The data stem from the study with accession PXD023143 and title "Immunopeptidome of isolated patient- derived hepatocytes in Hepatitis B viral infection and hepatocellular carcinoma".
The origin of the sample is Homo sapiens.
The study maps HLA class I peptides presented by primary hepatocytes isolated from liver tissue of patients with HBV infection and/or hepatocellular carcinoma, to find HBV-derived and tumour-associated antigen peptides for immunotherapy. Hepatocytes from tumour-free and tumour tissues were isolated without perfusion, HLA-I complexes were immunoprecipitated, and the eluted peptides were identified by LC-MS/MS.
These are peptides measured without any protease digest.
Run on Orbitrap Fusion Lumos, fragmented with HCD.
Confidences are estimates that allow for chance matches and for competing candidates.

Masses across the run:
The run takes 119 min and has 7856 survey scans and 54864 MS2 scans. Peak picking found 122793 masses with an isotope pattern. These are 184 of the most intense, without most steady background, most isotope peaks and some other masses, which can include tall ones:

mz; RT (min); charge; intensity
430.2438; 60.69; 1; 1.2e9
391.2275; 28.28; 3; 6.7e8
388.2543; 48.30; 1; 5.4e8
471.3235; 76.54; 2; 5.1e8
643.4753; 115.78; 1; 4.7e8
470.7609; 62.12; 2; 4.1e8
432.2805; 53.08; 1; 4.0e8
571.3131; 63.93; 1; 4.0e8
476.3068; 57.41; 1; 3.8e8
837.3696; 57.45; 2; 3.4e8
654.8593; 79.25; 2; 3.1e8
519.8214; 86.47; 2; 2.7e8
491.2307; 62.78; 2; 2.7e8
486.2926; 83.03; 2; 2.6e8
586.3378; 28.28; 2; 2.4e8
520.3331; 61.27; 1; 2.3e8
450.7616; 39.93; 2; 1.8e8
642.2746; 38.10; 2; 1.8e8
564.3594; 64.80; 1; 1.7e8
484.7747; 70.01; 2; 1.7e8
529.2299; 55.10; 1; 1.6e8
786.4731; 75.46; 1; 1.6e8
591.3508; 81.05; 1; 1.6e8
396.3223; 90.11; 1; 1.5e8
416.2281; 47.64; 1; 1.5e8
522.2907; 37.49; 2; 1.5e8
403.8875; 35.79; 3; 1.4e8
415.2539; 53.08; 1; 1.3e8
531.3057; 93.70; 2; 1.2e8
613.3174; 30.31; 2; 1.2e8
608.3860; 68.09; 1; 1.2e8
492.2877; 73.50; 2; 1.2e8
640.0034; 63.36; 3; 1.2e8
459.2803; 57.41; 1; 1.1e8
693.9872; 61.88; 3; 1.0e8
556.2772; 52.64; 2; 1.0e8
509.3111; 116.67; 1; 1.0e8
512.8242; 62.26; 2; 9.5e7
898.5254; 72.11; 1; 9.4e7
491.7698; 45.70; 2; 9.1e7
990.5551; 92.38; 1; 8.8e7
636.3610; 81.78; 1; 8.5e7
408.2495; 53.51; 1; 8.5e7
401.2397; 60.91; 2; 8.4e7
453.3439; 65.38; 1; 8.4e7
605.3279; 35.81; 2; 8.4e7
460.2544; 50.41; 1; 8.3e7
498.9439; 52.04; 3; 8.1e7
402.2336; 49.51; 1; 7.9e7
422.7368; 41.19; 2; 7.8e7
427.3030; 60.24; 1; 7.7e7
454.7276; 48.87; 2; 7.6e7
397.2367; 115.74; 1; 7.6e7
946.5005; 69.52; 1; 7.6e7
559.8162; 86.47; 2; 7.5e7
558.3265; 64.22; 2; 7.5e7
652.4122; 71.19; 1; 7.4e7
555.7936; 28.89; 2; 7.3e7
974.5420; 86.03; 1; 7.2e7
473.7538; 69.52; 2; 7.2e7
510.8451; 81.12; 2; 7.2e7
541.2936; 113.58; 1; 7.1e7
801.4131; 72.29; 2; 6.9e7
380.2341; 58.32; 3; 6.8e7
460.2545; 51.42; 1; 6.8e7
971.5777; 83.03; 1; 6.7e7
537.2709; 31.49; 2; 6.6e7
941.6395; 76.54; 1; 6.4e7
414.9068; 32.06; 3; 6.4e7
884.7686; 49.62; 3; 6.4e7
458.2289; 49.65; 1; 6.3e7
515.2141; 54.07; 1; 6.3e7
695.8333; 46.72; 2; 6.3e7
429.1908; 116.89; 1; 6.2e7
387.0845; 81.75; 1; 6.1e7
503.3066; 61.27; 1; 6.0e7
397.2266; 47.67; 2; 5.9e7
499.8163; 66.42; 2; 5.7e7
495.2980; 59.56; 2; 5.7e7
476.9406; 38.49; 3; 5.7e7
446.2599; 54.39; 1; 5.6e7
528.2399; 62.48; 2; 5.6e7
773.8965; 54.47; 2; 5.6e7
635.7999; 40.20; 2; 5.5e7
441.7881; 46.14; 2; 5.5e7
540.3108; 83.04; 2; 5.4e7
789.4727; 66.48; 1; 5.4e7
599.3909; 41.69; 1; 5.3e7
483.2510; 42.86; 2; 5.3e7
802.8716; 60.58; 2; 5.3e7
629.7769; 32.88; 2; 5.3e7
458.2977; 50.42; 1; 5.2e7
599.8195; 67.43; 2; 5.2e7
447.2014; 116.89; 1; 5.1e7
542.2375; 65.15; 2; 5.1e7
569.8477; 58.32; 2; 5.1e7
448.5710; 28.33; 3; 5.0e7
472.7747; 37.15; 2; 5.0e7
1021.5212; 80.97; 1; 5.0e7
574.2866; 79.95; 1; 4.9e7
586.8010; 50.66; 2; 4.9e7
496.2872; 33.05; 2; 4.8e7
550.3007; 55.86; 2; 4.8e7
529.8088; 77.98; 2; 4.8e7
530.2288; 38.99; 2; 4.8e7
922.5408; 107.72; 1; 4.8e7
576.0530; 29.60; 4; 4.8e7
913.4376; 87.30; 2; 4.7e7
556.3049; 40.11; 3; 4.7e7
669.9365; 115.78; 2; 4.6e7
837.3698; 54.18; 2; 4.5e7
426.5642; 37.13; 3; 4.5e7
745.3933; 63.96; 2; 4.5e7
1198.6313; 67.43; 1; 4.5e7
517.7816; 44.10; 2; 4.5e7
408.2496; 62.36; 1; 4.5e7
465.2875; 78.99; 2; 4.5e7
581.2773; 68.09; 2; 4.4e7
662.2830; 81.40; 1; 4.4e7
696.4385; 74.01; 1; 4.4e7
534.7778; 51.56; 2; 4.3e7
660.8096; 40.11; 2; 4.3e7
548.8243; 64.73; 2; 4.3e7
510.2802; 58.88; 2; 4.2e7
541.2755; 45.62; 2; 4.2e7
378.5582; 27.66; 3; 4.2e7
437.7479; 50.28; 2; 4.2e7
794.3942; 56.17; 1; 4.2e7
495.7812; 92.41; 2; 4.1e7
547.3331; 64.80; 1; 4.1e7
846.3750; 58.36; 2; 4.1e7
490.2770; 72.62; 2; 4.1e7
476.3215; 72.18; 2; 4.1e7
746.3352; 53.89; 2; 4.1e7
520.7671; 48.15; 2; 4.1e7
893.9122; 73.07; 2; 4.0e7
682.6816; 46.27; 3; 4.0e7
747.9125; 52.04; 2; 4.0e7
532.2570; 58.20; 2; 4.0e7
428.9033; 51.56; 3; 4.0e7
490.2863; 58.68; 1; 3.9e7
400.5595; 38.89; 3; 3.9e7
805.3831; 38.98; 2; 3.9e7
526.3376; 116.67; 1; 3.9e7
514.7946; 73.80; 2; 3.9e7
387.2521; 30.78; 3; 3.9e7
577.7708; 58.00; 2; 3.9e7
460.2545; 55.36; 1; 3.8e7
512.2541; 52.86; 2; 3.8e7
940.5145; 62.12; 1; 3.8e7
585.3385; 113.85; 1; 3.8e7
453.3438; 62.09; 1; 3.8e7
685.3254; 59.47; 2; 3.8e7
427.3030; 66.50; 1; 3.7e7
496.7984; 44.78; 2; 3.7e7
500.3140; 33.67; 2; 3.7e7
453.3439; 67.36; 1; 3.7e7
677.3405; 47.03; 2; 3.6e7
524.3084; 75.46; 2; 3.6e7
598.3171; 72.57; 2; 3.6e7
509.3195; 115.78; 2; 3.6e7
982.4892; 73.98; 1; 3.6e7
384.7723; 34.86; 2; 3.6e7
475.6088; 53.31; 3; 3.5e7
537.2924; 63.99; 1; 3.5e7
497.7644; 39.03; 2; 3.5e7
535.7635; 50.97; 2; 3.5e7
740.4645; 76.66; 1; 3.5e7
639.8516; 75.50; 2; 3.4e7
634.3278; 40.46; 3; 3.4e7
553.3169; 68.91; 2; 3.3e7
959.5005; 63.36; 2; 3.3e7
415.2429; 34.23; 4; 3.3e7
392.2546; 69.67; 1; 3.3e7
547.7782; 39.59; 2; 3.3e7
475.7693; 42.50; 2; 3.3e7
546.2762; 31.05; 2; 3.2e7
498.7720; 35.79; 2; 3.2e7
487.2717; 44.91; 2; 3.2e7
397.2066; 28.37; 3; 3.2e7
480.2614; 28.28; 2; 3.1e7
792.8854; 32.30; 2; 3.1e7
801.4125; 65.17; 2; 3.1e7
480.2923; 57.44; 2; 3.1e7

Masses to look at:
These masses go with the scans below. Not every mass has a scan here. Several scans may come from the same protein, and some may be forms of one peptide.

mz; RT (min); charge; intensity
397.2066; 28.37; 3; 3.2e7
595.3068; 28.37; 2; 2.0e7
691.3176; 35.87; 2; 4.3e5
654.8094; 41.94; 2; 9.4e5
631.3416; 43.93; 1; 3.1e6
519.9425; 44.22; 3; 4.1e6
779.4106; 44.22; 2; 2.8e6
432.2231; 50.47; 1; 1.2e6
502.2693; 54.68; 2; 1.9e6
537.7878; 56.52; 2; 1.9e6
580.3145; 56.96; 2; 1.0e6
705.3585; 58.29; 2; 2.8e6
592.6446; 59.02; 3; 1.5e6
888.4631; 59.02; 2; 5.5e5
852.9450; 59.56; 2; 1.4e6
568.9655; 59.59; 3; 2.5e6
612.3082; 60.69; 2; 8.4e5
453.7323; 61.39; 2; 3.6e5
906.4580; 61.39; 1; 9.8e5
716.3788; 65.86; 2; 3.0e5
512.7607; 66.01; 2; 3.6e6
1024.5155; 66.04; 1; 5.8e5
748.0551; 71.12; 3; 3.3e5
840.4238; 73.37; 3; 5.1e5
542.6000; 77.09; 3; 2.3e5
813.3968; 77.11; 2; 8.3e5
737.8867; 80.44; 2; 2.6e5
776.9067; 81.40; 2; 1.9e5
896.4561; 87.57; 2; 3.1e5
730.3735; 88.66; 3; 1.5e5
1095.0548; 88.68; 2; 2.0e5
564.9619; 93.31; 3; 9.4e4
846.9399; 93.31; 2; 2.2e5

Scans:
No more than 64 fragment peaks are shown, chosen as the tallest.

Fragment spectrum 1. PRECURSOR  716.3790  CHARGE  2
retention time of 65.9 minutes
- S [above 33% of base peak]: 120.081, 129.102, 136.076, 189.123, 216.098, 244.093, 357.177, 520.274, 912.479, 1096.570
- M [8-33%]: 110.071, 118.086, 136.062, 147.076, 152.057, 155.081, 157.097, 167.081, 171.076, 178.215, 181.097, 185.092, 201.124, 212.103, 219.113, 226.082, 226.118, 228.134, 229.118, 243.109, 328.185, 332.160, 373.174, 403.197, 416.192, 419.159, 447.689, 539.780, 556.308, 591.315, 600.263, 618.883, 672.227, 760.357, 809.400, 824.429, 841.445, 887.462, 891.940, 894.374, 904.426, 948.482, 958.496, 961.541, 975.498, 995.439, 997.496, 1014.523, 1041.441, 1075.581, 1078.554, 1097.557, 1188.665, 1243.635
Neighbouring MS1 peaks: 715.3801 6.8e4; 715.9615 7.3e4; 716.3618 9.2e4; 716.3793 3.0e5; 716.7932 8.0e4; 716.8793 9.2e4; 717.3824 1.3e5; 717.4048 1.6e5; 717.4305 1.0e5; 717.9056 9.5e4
Peak identities: 118.086 is y1 +V | 189.123 is y2 +A | 520.274 is y5 +PSF | 591.315 is y6 +A | 961.541 is y9 +EKI | 1075.581 is y10 +N | 1188.665 is y11 +I | 244.093 is b2 +NE | 357.177 is b3 +I | 600.263 is b5 +NE | 841.445 is b7 +KI | 912.479 is b8 +A | 1096.570 is b10 +PS | 1243.635 is b11 +F | 226.082 is b2-H2O | 1078.554 is b10-H2O | 539.780 is b10-H2O^2 | 216.098 is a2 | 157.097 is internal-PS-CO | 167.081 is internal-PS-H2O | 185.092 is internal-PS | 219.113 is internal-FA | 228.134 is internal-IN | 332.160 is internal-PSF | 403.197 is internal-APSF | 120.081 is imm F
Candidates, best first:
- NEINEKIAPSFAV, almost certain

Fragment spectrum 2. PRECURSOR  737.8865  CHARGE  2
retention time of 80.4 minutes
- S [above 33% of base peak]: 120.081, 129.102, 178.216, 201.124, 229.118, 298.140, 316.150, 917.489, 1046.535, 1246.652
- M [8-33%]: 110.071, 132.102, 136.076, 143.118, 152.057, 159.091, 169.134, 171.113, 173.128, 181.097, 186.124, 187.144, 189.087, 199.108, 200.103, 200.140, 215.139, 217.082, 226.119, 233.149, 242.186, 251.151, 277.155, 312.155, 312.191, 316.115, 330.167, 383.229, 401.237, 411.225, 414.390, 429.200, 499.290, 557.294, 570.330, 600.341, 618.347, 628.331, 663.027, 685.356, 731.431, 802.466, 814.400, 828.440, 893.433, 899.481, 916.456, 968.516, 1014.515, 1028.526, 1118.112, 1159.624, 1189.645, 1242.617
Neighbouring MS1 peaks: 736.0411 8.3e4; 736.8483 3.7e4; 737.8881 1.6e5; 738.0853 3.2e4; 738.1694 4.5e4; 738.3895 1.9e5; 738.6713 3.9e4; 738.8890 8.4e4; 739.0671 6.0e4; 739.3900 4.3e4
Peak identities: 132.102 is y1 +I | 233.149 is y2 +T | 618.347 is y6 | 731.431 is y7 +L | 802.466 is y8 +A | 917.489 is y9 +D | 1046.535 is y10 +E | 1159.624 is y11 +I | 1246.652 is y12 +S | 229.118 is b2 +VE | 316.150 is b3 +S | 1242.617 is b12 | 215.139 is y2-H2O | 330.167 is y3-H2O | 899.481 is y9-H2O | 1028.526 is y10-H2O | 298.140 is b3-H2O | 411.225 is b4-H2O | 201.124 is a2 | 189.087 is internal-ES-CO | 200.140 is internal-KA | 217.082 is internal-ES | 242.186 is internal-LK | 316.115 is internal-EDA | 429.200 is internal-IEDA
Candidates, best first:
- VESIEDALKAADTI, almost certain

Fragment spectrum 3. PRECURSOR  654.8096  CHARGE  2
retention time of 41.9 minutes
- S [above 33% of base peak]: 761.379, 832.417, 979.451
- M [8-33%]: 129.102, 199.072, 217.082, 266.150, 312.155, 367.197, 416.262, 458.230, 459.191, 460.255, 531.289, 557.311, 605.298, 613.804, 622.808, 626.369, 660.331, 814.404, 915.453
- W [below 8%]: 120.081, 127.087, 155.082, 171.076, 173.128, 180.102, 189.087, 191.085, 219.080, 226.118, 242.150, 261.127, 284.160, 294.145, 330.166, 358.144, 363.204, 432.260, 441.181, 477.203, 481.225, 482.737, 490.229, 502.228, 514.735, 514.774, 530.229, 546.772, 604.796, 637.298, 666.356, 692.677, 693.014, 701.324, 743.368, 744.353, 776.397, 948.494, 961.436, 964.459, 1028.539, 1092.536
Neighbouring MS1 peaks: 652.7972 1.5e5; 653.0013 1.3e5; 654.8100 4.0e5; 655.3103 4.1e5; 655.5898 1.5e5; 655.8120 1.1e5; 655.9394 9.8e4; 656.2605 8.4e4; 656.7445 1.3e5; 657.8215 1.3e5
Peak identities: 416.262 is y3 +RQL | 531.289 is y4 +D | 660.331 is y5 +E | 761.379 is y6 +T | 832.417 is y7 +A | 979.451 is y8 +M(ox) | 490.229 is y8^2 | 1092.536 is y9 +I | 546.772 is y9^2 | 217.082 is b2 +ES | 330.166 is b3 +I | 477.203 is b4 +M(ox) | 242.150 is y2-H2O | 743.368 is y6-H2O | 744.353 is y6-NH3 | 814.404 is y7-H2O | 915.453 is y8-CH4SO | 961.436 is y8-H2O | 458.230 is y8-CH4SO^2 | 481.225 is y8-H2O^2 | 1028.539 is y9-CH4SO | 514.774 is y9-CH4SO^2 | 199.072 is b2-H2O | 312.155 is b3-H2O | 459.191 is b4-H2O | 530.229 is b5-H2O | 189.087 is a2 | 622.808 is parent-CH4SO^2 | 191.085 is internal-M(ox)A-CO | 219.080 is internal-M(ox)A | 261.127 is internal-IM(ox) | 502.228 is internal-TEDR
Candidates, best first:
- ESIM(ox)ATEDRQL, almost certain

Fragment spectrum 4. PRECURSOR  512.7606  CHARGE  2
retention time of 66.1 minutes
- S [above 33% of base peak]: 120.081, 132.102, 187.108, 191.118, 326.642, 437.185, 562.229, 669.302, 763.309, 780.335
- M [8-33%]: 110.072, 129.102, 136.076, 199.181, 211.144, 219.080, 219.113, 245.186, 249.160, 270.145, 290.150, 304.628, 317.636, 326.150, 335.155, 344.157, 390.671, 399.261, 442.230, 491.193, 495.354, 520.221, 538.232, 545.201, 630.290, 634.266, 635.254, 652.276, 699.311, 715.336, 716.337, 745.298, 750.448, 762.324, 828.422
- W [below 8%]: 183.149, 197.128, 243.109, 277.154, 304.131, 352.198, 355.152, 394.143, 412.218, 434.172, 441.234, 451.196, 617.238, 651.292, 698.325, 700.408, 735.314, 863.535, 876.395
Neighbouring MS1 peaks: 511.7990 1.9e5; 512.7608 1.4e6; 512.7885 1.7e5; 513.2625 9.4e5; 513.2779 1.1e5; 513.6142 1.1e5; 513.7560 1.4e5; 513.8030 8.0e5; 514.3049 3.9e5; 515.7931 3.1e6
Peak identities: 132.102 is y1 +L | 245.186 is y2 +I | 219.113 is b2 +AF | 290.150 is b3 +A | 437.185 is b4 +M(ox) | 538.232 is b5 +T | 652.276 is b6 +N | 780.335 is b7 +Q | 520.221 is b5-H2O | 634.266 is b6-H2O | 635.254 is b6-NH3 | 716.337 is b7-CH4SO | 762.324 is b7-H2O | 763.309 is b7-NH3 | 876.395 is b8-NH3 | 191.118 is a2 | 219.080 is internal-AM(ox) | 243.109 is internal-NQ | 344.157 is internal-TNQ | 434.172 is internal-AM(ox)TN | 491.193 is internal-M(ox)TNQ | 120.081 is imm F
Candidates, best first:
- AFAM(ox)TNQIL, almost certain

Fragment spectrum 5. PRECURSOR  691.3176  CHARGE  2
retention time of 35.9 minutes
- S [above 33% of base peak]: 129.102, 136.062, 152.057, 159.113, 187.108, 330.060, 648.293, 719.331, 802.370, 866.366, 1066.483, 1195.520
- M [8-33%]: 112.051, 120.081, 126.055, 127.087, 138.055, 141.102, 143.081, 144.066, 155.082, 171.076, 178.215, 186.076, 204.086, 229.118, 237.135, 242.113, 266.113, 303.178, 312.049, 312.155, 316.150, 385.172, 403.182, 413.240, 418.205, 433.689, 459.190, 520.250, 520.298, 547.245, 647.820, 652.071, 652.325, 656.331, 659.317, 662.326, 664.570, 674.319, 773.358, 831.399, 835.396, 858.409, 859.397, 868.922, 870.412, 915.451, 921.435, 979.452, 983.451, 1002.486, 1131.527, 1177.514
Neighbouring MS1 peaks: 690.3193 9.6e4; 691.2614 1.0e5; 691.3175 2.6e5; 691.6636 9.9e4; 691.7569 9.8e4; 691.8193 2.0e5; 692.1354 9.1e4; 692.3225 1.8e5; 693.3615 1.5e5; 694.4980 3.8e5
Peak identities: 303.178 is y2 +RQ | 418.205 is y3 +D | 547.245 is y4 +E | 648.293 is y5 +T | 719.331 is y6 +A | 866.366 is y7 +M(ox) | 433.689 is y7^2 | 979.452 is y8 +I | 1066.483 is y9 +S | 1195.520 is y10 +E | 187.108 is b2 +SV | 316.150 is b3 +E | 403.182 is b4 +S | 802.370 is y7-CH4SO | 915.451 is y8-CH4SO | 1002.486 is y9-CH4SO | 1131.527 is y10-CH4SO | 1177.514 is y10-H2O | 385.172 is b4-H2O | 159.113 is a2 | 659.317 is parent-CH4SO^2 | 229.118 is internal-VE
Candidates, best first:
- SVESIM(ox)ATEDRQ, almost certain

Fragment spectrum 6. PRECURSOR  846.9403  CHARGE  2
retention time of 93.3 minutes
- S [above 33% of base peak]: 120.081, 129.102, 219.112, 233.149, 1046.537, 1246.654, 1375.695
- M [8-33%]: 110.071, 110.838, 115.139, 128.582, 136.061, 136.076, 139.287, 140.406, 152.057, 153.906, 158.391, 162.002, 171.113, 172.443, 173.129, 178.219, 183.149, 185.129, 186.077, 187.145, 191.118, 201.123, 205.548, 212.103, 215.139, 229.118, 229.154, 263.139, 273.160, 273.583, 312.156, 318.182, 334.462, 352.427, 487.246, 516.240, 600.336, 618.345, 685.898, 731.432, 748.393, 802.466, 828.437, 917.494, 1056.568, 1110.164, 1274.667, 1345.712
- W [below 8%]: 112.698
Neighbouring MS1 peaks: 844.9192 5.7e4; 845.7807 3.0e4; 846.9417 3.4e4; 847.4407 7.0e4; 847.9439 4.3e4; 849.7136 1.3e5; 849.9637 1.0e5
Relative to scan 2, this peptide measures about 218.11 Da heavier. The peaks in common include that scan's y2, y6, y7, y8, y9, y10 and y12.
Peak identities: 233.149 is y2 +TI | 618.345 is y6 | 731.432 is y7 +L | 802.466 is y8 +A | 917.494 is y9 +D | 1046.537 is y10 +E | 1246.654 is y12 +SI | 1375.695 is y13 +E | 219.112 is b2 +FA | 318.182 is b3 +V | 1274.667 is b12 | 1345.712 is b13 +A | 215.139 is y2-H2O | 600.336 is y6-H2O | 516.240 is b5-H2O | 191.118 is a2 | 171.113 is internal-AV | 173.129 is internal-SI-CO | 185.129 is internal-AL | 201.123 is internal-SI | 229.118 is internal-VE | 120.081 is imm F
Candidates, best first:
- FAVESIEDALKAADTI, almost certain

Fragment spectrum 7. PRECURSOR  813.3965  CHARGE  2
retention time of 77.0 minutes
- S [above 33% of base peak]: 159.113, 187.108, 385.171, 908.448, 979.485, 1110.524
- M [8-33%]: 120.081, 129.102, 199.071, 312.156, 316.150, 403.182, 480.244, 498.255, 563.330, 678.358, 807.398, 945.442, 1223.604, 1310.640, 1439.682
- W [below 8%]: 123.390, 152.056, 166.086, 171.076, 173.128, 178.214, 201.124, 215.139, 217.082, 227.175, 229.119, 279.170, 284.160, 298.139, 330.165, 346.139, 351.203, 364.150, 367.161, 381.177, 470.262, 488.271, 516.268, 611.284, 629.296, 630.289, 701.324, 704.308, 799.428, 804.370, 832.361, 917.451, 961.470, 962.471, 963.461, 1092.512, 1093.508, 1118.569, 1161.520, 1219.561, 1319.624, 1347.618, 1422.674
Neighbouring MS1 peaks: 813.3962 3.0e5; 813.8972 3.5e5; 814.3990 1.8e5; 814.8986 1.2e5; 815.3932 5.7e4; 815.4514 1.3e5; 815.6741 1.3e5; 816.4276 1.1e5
Relative to scan 5, this peptide measures about 244.16 Da heavier. Shared peaks include that scan's b2, b3 and b4. Moved by the same mass: that scan's y7 to 1110.524 (y9 here), y8 to 1223.604 (y10 here), y9 to 1310.640 (y11 here), y10 to 1439.682 (y12 here).
Peak identities: 166.086 is y1 +F | 279.170 is y2 +L | 563.330 is y4 +RQ | 678.358 is y5 +D | 807.398 is y6 +E | 908.448 is y7 +T | 979.485 is y8 +A | 1110.524 is y9 +M | 1223.604 is y10 +I | 1310.640 is y11 +S | 1439.682 is y12 +E | 187.108 is b2 +SV | 316.150 is b3 +E | 403.182 is b4 +S | 516.268 is b5 +I | 1219.561 is b11 | 1347.618 is b12 +Q | 961.470 is y8-H2O | 1092.512 is y9-H2O | 298.139 is b3-H2O | 385.171 is b4-H2O | 498.255 is b5-H2O | 629.296 is b6-H2O | 159.113 is a2 | 488.271 is a5 | 1319.624 is a12 | 173.128 is internal-SI-CO | 199.071 is internal-ES-H2O | 201.124 is internal-SI | 217.082 is internal-ES | 229.119 is internal-VE | 312.156 is internal-ESI-H2O | 330.165 is internal-ESI | 120.081 is imm F | 962.471 is y8-H2O isotope | 1093.508 is y9-H2O isotope
Candidates, best first:
- SVESIMATEDRQLF, almost certain

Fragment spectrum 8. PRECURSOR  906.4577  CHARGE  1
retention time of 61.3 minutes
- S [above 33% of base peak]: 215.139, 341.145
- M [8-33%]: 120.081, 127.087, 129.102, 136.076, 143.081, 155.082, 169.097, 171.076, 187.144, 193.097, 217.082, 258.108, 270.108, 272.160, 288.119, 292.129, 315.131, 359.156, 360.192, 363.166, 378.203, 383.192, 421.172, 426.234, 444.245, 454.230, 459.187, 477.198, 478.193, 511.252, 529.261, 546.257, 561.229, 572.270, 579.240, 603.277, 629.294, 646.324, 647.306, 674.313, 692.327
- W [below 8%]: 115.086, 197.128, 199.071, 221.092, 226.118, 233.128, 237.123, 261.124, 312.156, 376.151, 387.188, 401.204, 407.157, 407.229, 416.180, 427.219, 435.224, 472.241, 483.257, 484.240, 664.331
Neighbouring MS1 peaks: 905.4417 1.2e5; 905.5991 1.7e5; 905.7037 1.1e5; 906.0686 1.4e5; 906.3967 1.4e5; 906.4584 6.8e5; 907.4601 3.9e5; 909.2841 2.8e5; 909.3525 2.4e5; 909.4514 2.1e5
Peak identities: 215.139 is y2 +PV | 378.203 is y3 +Y | 435.224 is y4 +G | 143.081 is b2 +AA | 258.108 is b3 +D | 359.156 is b4 +T | 472.241 is b5 +I | 529.261 is b6 +G | 692.327 is b7 +Y | 197.128 is y2-H2O | 360.192 is y3-H2O | 341.145 is b4-H2O | 454.230 is b5-H2O | 511.252 is b6-H2O | 674.313 is b7-H2O | 115.086 is a2 | 444.245 is a5 | 664.331 is a7 | 270.108 is internal-ADT-H2O | 272.160 is internal-TIG | 288.119 is internal-ADT | 387.188 is internal-DTIG | 401.204 is internal-ADTI | 136.076 is imm Y
Candidates, best first:
- AADTIGYPV, almost certain

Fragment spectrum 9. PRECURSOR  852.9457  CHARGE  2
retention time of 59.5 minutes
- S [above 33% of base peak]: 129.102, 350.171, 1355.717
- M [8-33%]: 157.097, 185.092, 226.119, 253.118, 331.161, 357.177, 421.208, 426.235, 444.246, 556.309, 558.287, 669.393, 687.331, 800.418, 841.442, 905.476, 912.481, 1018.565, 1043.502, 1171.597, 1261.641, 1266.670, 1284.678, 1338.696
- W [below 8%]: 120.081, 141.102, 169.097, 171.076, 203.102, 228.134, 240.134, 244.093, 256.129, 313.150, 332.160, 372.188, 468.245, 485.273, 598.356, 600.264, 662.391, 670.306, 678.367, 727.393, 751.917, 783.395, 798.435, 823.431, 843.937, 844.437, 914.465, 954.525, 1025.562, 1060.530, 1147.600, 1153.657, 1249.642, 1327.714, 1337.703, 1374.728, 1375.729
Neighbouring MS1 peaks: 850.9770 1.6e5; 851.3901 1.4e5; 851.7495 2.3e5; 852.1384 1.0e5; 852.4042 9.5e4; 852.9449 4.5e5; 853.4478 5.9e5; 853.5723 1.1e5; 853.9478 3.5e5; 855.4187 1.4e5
Peak identities: 253.118 is y2 +SF | 350.171 is y3 +P | 421.208 is y4 +A | 662.391 is y6 +KI | 905.476 is y8 +NE | 1018.565 is y9 +I | 1147.600 is y10 +E | 1261.641 is y11 +N | 1374.728 is y12 +L | 751.917 is y13^2 +K | 331.161 is b3 +SDK | 444.246 is b4 +L | 558.287 is b5 +N | 687.331 is b6 +E | 800.418 is b7 +I | 914.465 is b8 +N | 1043.502 is b9 +E | 1171.597 is b10 +K | 1284.678 is b11 +I | 1355.717 is b12 +A | 678.367 is b12^2 | 332.160 is y3-H2O | 313.150 is b3-H2O | 426.235 is b4-H2O | 670.306 is b6-NH3 | 783.395 is b7-NH3 | 1266.670 is b11-H2O | 1337.703 is b12-H2O | 1338.696 is b12-NH3 | 843.937 is parent-H2O^2 | 844.437 is parent-NH3^2 | 141.102 is internal-AP-CO | 157.097 is internal-PS-CO | 169.097 is internal-AP | 185.092 is internal-PS | 228.134 is internal-LN | 244.093 is internal-NE | 256.129 is internal-APS | 357.177 is internal-LNE | 372.188 is internal-NEK | 485.273 is internal-KLNE | 120.081 is imm F | 1375.729 is y12 isotope
Candidates, best first:
- SDKLNEINEKIAPSF, almost certain

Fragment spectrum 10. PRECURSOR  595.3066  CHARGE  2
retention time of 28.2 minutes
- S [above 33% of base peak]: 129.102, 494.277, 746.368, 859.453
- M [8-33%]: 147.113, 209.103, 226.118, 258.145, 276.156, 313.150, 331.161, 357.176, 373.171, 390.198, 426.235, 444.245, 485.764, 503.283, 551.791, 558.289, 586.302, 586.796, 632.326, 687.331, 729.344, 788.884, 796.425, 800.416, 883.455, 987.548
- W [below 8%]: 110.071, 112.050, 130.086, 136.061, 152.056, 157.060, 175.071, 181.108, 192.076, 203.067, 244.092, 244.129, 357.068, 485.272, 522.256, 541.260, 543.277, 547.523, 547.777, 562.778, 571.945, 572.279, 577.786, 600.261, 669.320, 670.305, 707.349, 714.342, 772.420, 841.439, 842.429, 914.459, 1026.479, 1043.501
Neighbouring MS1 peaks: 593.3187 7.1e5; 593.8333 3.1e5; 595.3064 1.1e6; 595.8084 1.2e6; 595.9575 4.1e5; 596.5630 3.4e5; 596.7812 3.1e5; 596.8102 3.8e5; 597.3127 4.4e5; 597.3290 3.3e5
Compared with scan 9, the neutral mass is about 515.28 Da lighter. The peaks in common include scan 9's b3, b4, b5, b6, b7, b8 and b9. Shifted by that mass: that scan's y6 to 147.113 (y1 here), y8 to 390.198 (y3 here), y9 to 503.283 (y4 here), y10 to 632.326 (y5 here), y11 to 746.368 (y6 here).
Peak identities: 147.113 is y1 +K | 276.156 is y2 +E | 390.198 is y3 +N | 503.283 is y4 +I | 632.326 is y5 +E | 746.368 is y6 +N | 859.453 is y7 +L | 987.548 is y8 +K | 494.277 is y8^2 | 551.791 is y9^2 +D | 203.067 is b2 +SD | 331.161 is b3 +K | 444.245 is b4 +L | 558.289 is b5 +N | 687.331 is b6 +E | 800.416 is b7 +I | 914.459 is b8 +N | 1043.501 is b9 +E | 522.256 is b9^2 | 129.102 is y1-H2O | 130.086 is y1-NH3 | 258.145 is y2-H2O | 373.171 is y3-NH3 | 485.272 is y4-H2O | 729.344 is y6-NH3 | 841.439 is y7-H2O | 842.429 is y7-NH3 | 485.764 is y8-NH3^2 | 543.277 is y9-NH3^2 | 313.150 is b3-H2O | 426.235 is b4-H2O | 541.260 is b5-NH3 | 669.320 is b6-H2O | 670.305 is b6-NH3 | 1026.479 is b9-NH3 | 175.071 is a2 | 772.420 is a7 | 586.302 is parent-H2O^2 | 586.796 is parent-NH3^2 | 244.092 is internal-NE | 244.129 is internal-DK | 357.176 is internal-LNE
Candidates, best first:
- SDKLNEINEK, almost certain

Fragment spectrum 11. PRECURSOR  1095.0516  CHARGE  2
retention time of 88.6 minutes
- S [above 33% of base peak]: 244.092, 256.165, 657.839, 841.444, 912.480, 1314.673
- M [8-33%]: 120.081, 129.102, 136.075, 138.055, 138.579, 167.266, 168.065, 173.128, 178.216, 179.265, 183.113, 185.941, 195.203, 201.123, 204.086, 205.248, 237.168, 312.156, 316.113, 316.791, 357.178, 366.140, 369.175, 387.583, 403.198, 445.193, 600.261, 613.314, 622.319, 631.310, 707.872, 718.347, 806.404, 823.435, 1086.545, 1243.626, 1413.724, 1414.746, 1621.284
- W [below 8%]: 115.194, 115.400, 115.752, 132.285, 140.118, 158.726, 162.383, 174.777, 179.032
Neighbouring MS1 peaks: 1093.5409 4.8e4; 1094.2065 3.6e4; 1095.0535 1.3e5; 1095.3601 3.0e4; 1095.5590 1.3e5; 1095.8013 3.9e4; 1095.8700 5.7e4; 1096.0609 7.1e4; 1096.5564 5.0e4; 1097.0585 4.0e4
Against scan 1, the neutral mass is about 757.35 Da heavier. Shared peaks include scan 1's b2, b3, b5, b7, b8 and b11.
Peak identities: 244.092 is b2 +NE | 357.178 is b3 +I | 600.261 is b5 +NE | 841.444 is b7 +KI | 912.480 is b8 +A | 1243.626 is b11 +PSF | 622.319 is b11^2 | 1314.673 is b12 +A | 657.839 is b12^2 | 1413.724 is b13 +V | 823.435 is b7-H2O | 613.314 is b11-H2O^2 | 806.404 is b15-H2O^2 | 1086.545 is parent-NH3^2 | 173.128 is internal-SI-CO | 183.113 is internal-SI-H2O | 201.123 is internal-SI | 316.113 is internal-EDA | 403.198 is internal-APSF | 445.193 is internal-SIED | 631.310 is internal-PSFAVE | 120.081 is imm F
Candidates, best first:
- NEINEKIAPSFAVESIEDAL, highly likely

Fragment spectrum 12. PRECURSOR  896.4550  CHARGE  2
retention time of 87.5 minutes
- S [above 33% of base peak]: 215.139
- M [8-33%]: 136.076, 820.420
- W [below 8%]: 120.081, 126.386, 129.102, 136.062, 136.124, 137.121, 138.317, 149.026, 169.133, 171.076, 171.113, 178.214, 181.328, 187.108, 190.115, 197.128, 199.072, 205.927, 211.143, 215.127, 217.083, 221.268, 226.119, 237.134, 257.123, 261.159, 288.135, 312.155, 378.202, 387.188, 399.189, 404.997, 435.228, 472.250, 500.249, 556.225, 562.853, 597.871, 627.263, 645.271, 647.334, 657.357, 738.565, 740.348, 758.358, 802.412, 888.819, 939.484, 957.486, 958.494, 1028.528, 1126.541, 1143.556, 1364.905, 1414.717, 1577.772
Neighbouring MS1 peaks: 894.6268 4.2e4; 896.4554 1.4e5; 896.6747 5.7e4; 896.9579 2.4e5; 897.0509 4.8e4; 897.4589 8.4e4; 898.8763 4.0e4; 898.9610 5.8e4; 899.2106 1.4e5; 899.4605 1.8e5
Against scan 8, this peptide measures about 885.45 Da heavier. Shared peaks include that scan's y2, y3 and y4. Moved by the same mass: that scan's b2 to 1028.528 (b10 here), b3 to 1143.556 (b11 here), b6 to 1414.717 (b14 here), b7 to 1577.772 (b15 here).
Peak identities: 215.139 is y2 +PV | 378.202 is y3 +Y | 435.228 is y4 +G | 217.083 is b2 +ES | 645.271 is b6 | 758.358 is b7 +L | 957.486 is b9 +KA | 1028.528 is b10 +A | 1143.556 is b11 +D | 1414.717 is b14 +TIG | 1577.772 is b15 +Y | 197.128 is y2-H2O | 199.072 is b2-H2O | 312.155 is b3-H2O | 556.225 is b5-H2O | 627.263 is b6-H2O | 740.348 is b7-H2O | 939.484 is b9-H2O | 1126.541 is b11-NH3 | 171.113 is internal-IG | 387.188 is internal-DTIG | 136.076 is imm Y | 958.494 is b9 isotope
Candidates, best first:
- ESIEDALKAADTIGYPV, almost certain

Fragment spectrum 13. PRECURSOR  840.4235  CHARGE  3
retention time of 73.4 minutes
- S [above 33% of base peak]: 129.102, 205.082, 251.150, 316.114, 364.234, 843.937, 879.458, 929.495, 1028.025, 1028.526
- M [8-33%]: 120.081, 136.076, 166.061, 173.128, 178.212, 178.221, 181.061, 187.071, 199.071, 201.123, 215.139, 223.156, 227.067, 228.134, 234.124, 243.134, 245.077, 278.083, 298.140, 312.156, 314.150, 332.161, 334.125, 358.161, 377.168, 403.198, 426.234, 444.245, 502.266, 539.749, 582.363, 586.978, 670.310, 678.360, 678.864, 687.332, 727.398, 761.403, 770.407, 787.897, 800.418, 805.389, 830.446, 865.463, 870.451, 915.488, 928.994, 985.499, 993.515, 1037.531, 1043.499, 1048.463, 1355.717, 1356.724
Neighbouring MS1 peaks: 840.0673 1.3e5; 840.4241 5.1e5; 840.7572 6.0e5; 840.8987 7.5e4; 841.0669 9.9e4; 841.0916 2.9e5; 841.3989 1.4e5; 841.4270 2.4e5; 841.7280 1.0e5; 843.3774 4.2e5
Against scan 9, this peptide measures about 814.37 Da heavier. Shared peaks include that scan's b4, b6, b7, b9, b12 and b12^2.
Peak identities: 205.082 is y2 +DA | 334.125 is y3 +E | 444.245 is b4 | 687.332 is b6 +NE | 800.418 is b7 +I | 1043.499 is b9 +NE | 1355.717 is b12 +KIA | 678.360 is b12^2 | 770.407 is b14^2 +PS | 843.937 is b15^2 +F | 879.458 is b16^2 +A | 928.994 is b17^2 +V | 993.515 is b18^2 +E | 187.071 is y2-H2O | 316.114 is y3-H2O | 426.234 is b4-H2O | 670.310 is b6-NH3 | 761.403 is b14-H2O^2 | 870.451 is b16-H2O^2 | 1028.025 is b19-H2O^2 | 1028.526 is b19-NH3^2 | 173.128 is internal-SI-CO | 201.123 is internal-SI | 215.139 is internal-EI-CO | 227.067 is internal-ED-H2O | 228.134 is internal-LN | 243.134 is internal-EI | 245.077 is internal-ED | 314.150 is internal-PSF-H2O | 332.161 is internal-PSF | 358.161 is internal-IED | 403.198 is internal-APSF | 502.266 is internal-PSFAV | 120.081 is imm F | 678.864 is b12^2 isotope | 1356.724 is b12 isotope
Candidates, best first:
- SDKLNEINEKIAPSFAVESIEDA, almost certain

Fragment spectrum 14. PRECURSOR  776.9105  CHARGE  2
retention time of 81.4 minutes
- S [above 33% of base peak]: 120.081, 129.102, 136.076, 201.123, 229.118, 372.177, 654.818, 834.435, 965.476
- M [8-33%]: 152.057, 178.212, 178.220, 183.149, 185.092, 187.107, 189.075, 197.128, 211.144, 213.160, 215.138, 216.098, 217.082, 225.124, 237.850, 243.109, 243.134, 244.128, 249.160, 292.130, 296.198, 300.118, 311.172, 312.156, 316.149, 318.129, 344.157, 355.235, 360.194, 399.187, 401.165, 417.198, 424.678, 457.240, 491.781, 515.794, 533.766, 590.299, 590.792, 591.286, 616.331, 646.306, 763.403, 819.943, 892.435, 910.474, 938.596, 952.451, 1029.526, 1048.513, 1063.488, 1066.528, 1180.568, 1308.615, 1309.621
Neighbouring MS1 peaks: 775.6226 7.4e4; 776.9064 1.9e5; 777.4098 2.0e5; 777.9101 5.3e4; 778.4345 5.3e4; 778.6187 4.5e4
Against scan 4, the neutral mass is about 528.30 Da heavier. Shifted by that mass: scan 4's b4 to 965.476 (b9 here), b5 to 1066.528 (b10 here), b6 to 1180.568 (b11 here), b7 to 1308.615 (b12 here).
Peak identities: 229.118 is b2 +DL | 316.149 is b3 +S | 417.198 is b4 +T | 616.331 is b6 +KA | 763.403 is b7 +F | 834.435 is b8 +A | 965.476 is b9 +M | 1066.528 is b10 +T | 533.766 is b10^2 | 1180.568 is b11 +N | 590.792 is b11^2 | 1308.615 is b12 +Q | 654.818 is b12^2 | 355.235 is y3-H2O | 399.187 is b4-H2O | 1048.513 is b10-H2O | 646.306 is b12-NH3^2 | 201.123 is a2 | 216.098 is internal-TN | 243.109 is internal-NQ | 344.157 is internal-TNQ | 457.240 is internal-TNQI | 120.081 is imm F | 1309.621 is b12 isotope
Candidates, best first:
- DLSTKAFAMTNQIL, highly likely

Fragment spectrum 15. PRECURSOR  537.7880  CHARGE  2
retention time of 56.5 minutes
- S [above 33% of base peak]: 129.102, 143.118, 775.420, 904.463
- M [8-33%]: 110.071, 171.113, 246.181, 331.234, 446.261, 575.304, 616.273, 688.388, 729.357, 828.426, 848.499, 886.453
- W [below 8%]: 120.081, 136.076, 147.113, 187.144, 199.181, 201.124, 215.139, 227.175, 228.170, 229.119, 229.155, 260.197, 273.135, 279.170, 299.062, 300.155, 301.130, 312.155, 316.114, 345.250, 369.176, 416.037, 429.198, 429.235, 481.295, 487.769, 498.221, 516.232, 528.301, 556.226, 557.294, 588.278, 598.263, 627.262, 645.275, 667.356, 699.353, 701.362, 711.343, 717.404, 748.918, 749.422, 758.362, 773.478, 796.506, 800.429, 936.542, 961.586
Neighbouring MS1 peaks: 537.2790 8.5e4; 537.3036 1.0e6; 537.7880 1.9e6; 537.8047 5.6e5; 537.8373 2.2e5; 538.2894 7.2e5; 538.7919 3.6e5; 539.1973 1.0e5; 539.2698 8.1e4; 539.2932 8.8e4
Peak identities: 147.113 is y1 +K | 260.197 is y2 +L | 331.234 is y3 +A | 446.261 is y4 +D | 575.304 is y5 +E | 688.388 is y6 +I | 775.420 is y7 +S | 904.463 is y8 +E | 171.113 is b2 +AV | 300.155 is b3 +E | 129.102 is y1-H2O | 429.235 is y4-NH3 | 557.294 is y5-H2O | 886.453 is y8-H2O | 369.176 is b4-H2O | 143.118 is a2 | 201.124 is internal-SI | 229.119 is internal-VE | 316.114 is internal-EDA | 429.198 is internal-IEDA
Candidates, best first:
- AVESIEDALK, almost certain
Probably co-isolated: HYDSLLVKV (2+, m/z 537.30): 246.181 is y2 | 301.130 is b2 | 345.250 is y3 | 616.273 is b5 | 729.357 is b6 | 773.478 is y7 | 828.426 is b7 | 936.542 is y8

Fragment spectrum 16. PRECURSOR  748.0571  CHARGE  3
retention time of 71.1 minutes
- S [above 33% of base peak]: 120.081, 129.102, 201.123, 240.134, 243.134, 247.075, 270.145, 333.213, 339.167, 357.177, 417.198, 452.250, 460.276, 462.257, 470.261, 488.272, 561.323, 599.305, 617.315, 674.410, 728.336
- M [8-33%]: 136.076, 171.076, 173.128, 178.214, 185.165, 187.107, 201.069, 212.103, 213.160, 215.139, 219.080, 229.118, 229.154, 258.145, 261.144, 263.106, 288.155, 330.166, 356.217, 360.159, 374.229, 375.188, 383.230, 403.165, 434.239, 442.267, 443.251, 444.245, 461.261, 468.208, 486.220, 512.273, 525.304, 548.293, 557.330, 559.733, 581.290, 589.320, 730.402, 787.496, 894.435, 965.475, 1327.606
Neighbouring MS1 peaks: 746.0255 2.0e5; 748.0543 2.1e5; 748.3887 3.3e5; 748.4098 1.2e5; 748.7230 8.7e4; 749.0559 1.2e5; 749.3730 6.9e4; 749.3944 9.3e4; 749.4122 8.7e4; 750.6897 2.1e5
Peak identities: 333.213 is y3 +KSV | 462.257 is y4 +E | 561.323 is y5 +V | 674.410 is y6 +L | 787.496 is y7 +I | 247.075 is b2 +MD | 360.159 is b3 +L | 894.435 is b8 | 965.475 is b9 +A | 1327.606 is b12 +M(ox)TN | 728.336 is b13^2 +Q | 187.107 is y2-H2O | 444.245 is y4-H2O | 219.080 is a2 | 417.198 is internal-DLST | 120.081 is imm F
Candidates, best first:
- MDLSTKAFAM(ox)TNQILVEKSV, almost certain

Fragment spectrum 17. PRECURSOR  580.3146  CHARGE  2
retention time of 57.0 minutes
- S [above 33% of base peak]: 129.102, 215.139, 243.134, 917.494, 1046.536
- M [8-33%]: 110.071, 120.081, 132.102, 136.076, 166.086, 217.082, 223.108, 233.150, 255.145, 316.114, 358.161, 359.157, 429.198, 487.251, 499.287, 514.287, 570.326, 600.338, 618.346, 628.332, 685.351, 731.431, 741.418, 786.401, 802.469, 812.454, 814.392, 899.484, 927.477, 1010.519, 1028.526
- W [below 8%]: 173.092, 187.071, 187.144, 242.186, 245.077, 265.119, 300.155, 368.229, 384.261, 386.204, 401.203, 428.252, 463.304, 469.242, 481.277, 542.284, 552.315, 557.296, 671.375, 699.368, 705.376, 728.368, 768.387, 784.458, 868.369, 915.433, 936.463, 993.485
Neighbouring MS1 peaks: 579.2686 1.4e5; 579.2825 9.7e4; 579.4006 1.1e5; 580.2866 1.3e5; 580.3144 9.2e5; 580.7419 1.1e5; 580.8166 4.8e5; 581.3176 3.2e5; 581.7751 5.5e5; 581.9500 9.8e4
Relative to scan 2, this peptide measures about 315.14 Da lighter. Recurring here: scan 2's y1, y2, y6, y7, y8, y9 and y10. Shifted by that mass: that scan's b12 to 927.477 (b9 here).
Peak identities: 132.102 is y1 +I | 233.150 is y2 +T | 618.346 is y6 | 731.431 is y7 +L | 802.469 is y8 +A | 917.494 is y9 +D | 1046.536 is y10 +E | 243.134 is b2 +IE | 358.161 is b3 +D | 429.198 is b4 +A | 542.284 is b5 +L | 741.418 is b7 +KA | 812.454 is b8 +A | 927.477 is b9 +D | 1028.526 is b10 +T | 401.203 is y4-H2O | 600.338 is y6-H2O | 784.458 is y8-H2O | 899.484 is y9-H2O | 1010.519 is b10-H2O | 215.139 is a2 | 514.287 is a5 | 187.071 is internal-DA | 217.082 is internal-DT | 242.186 is internal-LK | 245.077 is internal-ED | 300.155 is internal-DAL | 316.114 is internal-EDA | 359.157 is internal-AADT | 384.261 is internal-ALKA | 386.204 is internal-KAAD | 428.252 is internal-DALK
Candidates, best first:
- IEDALKAADTI, almost certain

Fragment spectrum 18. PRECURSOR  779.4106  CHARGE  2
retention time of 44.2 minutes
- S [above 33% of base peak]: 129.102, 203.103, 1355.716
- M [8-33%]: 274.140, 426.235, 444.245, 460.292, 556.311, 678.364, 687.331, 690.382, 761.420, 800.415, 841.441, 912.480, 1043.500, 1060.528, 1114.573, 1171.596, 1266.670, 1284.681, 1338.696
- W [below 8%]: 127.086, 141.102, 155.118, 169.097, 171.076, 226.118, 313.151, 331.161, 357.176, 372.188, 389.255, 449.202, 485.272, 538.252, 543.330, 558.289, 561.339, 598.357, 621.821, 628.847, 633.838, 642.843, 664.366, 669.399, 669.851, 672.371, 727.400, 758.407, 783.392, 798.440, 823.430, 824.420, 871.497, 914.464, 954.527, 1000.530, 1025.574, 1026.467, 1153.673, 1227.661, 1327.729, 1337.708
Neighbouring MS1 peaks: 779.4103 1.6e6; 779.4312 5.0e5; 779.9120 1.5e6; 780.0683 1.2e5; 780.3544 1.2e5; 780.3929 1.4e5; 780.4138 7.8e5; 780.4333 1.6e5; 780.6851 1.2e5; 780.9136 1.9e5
Against scan 9, this peptide measures about 147.07 Da lighter. Recurring here: that scan's b6, b7, b8, b9, b10, b11, b12 and b12^2. Moved by the same mass: scan 9's y3 to 203.103 (y2 here), y4 to 274.140 (y3 here), y8 to 758.407 (y7 here), y10 to 1000.530 (y9 here), y11 to 1114.573 (y10 here).
Peak identities: 203.103 is y2 +PS | 274.140 is y3 +A | 758.407 is y7 | 1000.530 is y9 +EI | 1114.573 is y10 +N | 1227.661 is y11 +L | 331.161 is b3 +SDK | 444.245 is b4 +L | 558.289 is b5 +N | 687.331 is b6 +E | 800.415 is b7 +I | 914.464 is b8 +N | 1043.500 is b9 +E | 1171.596 is b10 +K | 1284.681 is b11 +I | 642.843 is b11^2 | 1355.716 is b12 +A | 678.364 is b12^2 | 313.151 is b3-H2O | 426.235 is b4-H2O | 783.392 is b7-NH3 | 1026.467 is b9-NH3 | 1266.670 is b11-H2O | 633.838 is b11-H2O^2 | 1337.708 is b12-H2O | 1338.696 is b12-NH3 | 669.851 is b12-NH3^2 | 1327.729 is a12 | 141.102 is internal-AP-CO | 169.097 is internal-AP | 357.176 is internal-LNE | 372.188 is internal-NEK | 485.272 is internal-KLNE
Candidates, best first:
- SDKLNEINEKIAPS, almost certain

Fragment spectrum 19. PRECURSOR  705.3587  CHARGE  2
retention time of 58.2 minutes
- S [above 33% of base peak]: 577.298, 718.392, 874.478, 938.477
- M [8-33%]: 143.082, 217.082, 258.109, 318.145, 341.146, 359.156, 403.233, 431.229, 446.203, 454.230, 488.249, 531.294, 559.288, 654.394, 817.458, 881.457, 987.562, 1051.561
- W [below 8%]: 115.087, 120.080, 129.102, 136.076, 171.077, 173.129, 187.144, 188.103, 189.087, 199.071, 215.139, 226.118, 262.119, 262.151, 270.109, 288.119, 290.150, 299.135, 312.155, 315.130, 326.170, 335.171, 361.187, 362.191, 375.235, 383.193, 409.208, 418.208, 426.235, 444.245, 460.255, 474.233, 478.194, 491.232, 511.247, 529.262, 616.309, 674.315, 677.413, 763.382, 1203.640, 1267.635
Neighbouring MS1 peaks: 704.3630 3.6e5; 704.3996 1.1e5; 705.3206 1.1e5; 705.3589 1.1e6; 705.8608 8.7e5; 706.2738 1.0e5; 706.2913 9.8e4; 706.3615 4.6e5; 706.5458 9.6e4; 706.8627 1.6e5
Relative to scan 8, the neutral mass is about 503.25 Da heavier. The peaks in common include that scan's b2, b3, b4 and b6. Moved by the same mass: that scan's y2 to 718.392 (y6 here), y3 to 881.457 (y7 here), y4 to 938.477 (y8 here).
Peak identities: 262.151 is y2 +RS | 375.235 is y3 +I | 718.392 is y6 +PVM(ox) | 881.457 is y7 +Y | 938.477 is y8 +G | 1051.561 is y9 +I | 1267.635 is y11 +DT | 143.082 is b2 +AA | 258.109 is b3 +D | 359.156 is b4 +T | 529.262 is b6 +IG | 654.394 is y6-CH4SO | 817.458 is y7-CH4SO | 874.478 is y8-CH4SO | 987.562 is y9-CH4SO | 1203.640 is y11-CH4SO | 341.146 is b4-H2O | 454.230 is b5-H2O | 511.247 is b6-H2O | 674.315 is b7-H2O | 115.087 is a2 | 187.144 is internal-TI-CO | 189.087 is internal-DT-CO | 199.071 is internal-DT-H2O | 215.139 is internal-TI | 217.082 is internal-DT | 270.109 is internal-ADT-H2O | 288.119 is internal-ADT | 318.145 is internal-GYP | 431.229 is internal-IGYP | 136.076 is imm Y
Candidates, best first:
- AADTIGYPVM(ox)IRS, almost certain

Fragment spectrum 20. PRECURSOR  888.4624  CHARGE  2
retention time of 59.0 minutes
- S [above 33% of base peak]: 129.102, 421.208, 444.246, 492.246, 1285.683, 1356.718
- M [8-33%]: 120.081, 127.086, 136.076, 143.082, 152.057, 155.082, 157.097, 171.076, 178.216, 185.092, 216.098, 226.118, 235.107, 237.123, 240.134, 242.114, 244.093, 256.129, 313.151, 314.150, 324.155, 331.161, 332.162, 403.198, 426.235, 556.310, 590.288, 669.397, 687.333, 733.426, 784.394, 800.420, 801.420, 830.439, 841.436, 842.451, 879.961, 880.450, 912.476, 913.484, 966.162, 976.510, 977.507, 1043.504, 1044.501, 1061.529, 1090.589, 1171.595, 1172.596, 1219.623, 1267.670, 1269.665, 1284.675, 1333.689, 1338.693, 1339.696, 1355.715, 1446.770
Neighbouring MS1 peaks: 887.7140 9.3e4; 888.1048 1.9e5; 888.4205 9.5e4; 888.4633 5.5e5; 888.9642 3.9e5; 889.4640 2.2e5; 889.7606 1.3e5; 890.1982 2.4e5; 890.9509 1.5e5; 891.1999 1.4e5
Against scan 9, the neutral mass is about 71.03 Da heavier. The peaks in common include that scan's b3, b4, b6, b7, b9, b10, b11 and b12. Shifted by that mass: scan 9's y2 to 324.155 (y3 here), y3 to 421.208 (y4 here), y4 to 492.246 (y5 here), y6 to 733.426 (y7 here), y8 to 976.510 (y9 here).
Peak identities: 237.123 is y2 +FA | 324.155 is y3 +S | 421.208 is y4 +P | 492.246 is y5 +A | 733.426 is y7 +KI | 976.510 is y9 +NE | 331.161 is b3 +SDK | 444.246 is b4 +L | 687.333 is b6 +NE | 800.420 is b7 +I | 1043.504 is b9 +NE | 1171.595 is b10 +K | 1284.675 is b11 +I | 1355.715 is b12 +A | 403.198 is y4-H2O | 313.151 is b3-H2O | 426.235 is b4-H2O | 1338.693 is b12-NH3 | 256.129 is internal-APS | 314.150 is internal-PSF-H2O | 332.162 is internal-PSF | 120.081 is imm F | 1044.501 is b9 isotope | 1339.696 is b12-NH3 isotope
Candidates, best first:
- SDKLNEINEKIAPSFA, almost certain

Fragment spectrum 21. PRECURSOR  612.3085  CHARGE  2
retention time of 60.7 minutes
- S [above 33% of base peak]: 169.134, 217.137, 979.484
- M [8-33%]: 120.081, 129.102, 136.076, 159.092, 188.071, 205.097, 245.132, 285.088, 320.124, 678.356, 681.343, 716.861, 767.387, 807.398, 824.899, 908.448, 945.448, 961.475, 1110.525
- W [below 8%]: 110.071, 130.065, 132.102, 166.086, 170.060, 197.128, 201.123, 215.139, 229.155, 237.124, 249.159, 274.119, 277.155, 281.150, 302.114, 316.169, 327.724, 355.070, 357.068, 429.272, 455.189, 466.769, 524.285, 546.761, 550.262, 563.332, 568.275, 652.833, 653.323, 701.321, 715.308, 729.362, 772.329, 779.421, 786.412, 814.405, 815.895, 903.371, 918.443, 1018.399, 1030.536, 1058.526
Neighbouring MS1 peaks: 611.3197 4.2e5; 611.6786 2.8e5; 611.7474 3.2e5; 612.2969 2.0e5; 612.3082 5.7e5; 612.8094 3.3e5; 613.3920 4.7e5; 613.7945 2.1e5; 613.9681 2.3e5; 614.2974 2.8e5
Compared with scan 7, the neutral mass is about 402.18 Da lighter. Recurring here: scan 7's y1, y4, y5, y6, y7, y8 and y9. Shifted by that mass: that scan's b12 to 945.448 (b8 here).
Peak identities: 166.086 is y1 +F | 563.332 is y4 +RQL | 678.356 is y5 +D | 807.398 is y6 +E | 908.448 is y7 +T | 979.484 is y8 +A | 1110.525 is y9 +M | 245.132 is b2 +IM | 316.169 is b3 +A | 945.448 is b8 | 1058.526 is b9 +L | 961.475 is y8-H2O | 546.761 is y9-H2O^2 | 217.137 is a2 | 1030.536 is a9 | 120.081 is imm F
Candidates, best first:
- IMATEDRQLF, almost certain

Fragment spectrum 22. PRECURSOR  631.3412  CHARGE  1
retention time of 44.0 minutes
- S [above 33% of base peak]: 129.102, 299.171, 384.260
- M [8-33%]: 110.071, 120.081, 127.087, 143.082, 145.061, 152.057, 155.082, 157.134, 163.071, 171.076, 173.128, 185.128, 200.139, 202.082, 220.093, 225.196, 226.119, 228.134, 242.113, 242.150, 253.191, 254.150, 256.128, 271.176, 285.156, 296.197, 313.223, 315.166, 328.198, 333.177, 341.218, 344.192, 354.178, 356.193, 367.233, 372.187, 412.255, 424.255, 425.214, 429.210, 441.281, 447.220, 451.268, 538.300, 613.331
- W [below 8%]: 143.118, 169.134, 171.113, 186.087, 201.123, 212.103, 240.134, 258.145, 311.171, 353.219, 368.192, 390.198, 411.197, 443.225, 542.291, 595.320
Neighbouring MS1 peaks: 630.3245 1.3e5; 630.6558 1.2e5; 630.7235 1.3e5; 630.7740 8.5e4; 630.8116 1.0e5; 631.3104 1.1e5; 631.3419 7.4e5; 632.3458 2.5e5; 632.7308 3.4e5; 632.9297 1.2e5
Peak identities: 163.071 is y2 +SG | 220.093 is y3 +G | 333.177 is y4 +L | 390.198 is y5 +G | 447.220 is y6 +G | 185.128 is b2 +AL | 242.150 is b3 +G | 299.171 is b4 +G | 412.255 is b5 +L | 145.061 is y2-H2O | 202.082 is y3-H2O | 315.166 is y4-H2O | 372.187 is y5-H2O | 429.210 is y6-H2O | 542.291 is y7-H2O | 451.268 is b6-H2O | 538.300 is b7-H2O | 157.134 is a2 | 271.176 is a4 | 384.260 is a5 | 613.331 is parent-H2O | 228.134 is internal-LGG | 240.134 is internal-LGS-H2O | 258.145 is internal-LGS | 285.156 is internal-GGLG | 341.218 is internal-LGGL
Candidates, best first:
- ALGGLGSG, highly likely

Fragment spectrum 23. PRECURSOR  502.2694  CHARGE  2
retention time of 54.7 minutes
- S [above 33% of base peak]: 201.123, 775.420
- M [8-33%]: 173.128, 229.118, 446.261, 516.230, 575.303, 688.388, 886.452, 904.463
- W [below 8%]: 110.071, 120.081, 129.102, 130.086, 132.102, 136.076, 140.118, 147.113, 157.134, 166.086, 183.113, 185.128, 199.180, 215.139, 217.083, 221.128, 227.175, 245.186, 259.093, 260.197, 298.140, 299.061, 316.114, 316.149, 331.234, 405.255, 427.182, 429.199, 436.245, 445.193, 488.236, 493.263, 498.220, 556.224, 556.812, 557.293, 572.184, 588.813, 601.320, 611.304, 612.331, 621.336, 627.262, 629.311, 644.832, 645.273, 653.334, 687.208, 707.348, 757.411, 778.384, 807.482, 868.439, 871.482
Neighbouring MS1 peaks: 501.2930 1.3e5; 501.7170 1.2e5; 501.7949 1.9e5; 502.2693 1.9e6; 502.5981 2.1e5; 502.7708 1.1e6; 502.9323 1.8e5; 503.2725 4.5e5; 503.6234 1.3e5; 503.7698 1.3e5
Compared with scan 15, the neutral mass is about 71.04 Da lighter. Shared peaks include scan 15's y1, y2, y3, y4, y5, y6, y7 and y8. Moved by the same mass: that scan's b3 to 229.118 (b2 here).
Peak identities: 147.113 is y1 +K | 260.197 is y2 +L | 331.234 is y3 +A | 446.261 is y4 +D | 575.303 is y5 +E | 688.388 is y6 +I | 775.420 is y7 +S | 904.463 is y8 +E | 229.118 is b2 +VE | 316.149 is b3 +S | 129.102 is y1-H2O | 130.086 is y1-NH3 | 557.293 is y5-H2O | 757.411 is y7-H2O | 886.452 is y8-H2O | 298.140 is b3-H2O | 201.123 is a2 | 493.263 is parent-H2O^2 | 157.134 is internal-AL-CO | 185.128 is internal-AL | 217.083 is internal-ES | 316.114 is internal-EDA | 429.199 is internal-IEDA | 445.193 is internal-SIED
Candidates, best first:
- VESIEDALK, almost certain

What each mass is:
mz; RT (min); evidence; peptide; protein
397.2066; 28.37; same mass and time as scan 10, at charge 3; SDKLNEINEK; CPS1
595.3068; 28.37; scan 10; SDKLNEINEK; CPS1
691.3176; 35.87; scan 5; SVESIM(ox)ATEDRQ; CPS1
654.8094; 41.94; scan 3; ESIM(ox)ATEDRQL; CPS1
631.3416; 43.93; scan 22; ALGGLGSG; CPS1 (or a close relative)
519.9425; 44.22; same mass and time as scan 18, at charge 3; SDKLNEINEKIAPS; CPS1
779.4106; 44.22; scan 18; SDKLNEINEKIAPS; CPS1
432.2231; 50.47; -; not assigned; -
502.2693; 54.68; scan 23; VESIEDALK; CPS1
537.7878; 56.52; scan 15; AVESIEDALK; CPS1
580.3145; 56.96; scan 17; IEDALKAADTI; CPS1
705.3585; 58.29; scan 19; AADTIGYPVM(ox)IRS; CPS1
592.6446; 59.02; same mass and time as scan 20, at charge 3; SDKLNEINEKIAPSFA; CPS1
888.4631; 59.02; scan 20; SDKLNEINEKIAPSFA; CPS1
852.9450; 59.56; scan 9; SDKLNEINEKIAPSF; CPS1
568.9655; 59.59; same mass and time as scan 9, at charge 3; SDKLNEINEKIAPSF; CPS1
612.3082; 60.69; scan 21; IMATEDRQLF; CPS1
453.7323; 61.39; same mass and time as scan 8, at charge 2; AADTIGYPV; CPS1
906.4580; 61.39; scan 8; AADTIGYPV; CPS1
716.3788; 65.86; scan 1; NEINEKIAPSFAV; CPS1
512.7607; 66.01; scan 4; AFAM(ox)TNQIL; CPS1
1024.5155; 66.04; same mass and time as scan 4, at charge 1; AFAM(ox)TNQIL; CPS1
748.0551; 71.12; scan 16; MDLSTKAFAM(ox)TNQILVEKSV; CPS1
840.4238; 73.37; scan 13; SDKLNEINEKIAPSFAVESIEDA; CPS1
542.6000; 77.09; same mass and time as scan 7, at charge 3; SVESIMATEDRQLF; CPS1
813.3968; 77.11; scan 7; SVESIMATEDRQLF; CPS1
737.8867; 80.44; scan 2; VESIEDALKAADTI; CPS1
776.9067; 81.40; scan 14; DLSTKAFAMTNQIL; CPS1
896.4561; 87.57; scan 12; ESIEDALKAADTIGYPV; CPS1
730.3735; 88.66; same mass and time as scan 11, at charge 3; NEINEKIAPSFAVESIEDAL; CPS1
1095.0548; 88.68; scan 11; NEINEKIAPSFAVESIEDAL; CPS1
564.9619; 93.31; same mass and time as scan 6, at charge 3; FAVESIEDALKAADTI; CPS1
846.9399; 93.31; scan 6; FAVESIEDALKAADTI; CPS1

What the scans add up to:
- Scans 1, 2, 3, 4, 5, 6, 7, 8, 9, 10, 11, 12, 13, 14, 15, 16, 17, 18, 19, 20, 21, 22 and 23: 23 peptides of Carbamoyl-phosphate synthase [ammonia], mitochondrial (CPS1, P31327). These scans cover residues 537-588, 591-598 and 607-626 of its 1500 residues. 1 of the peptides could also come from a close relative.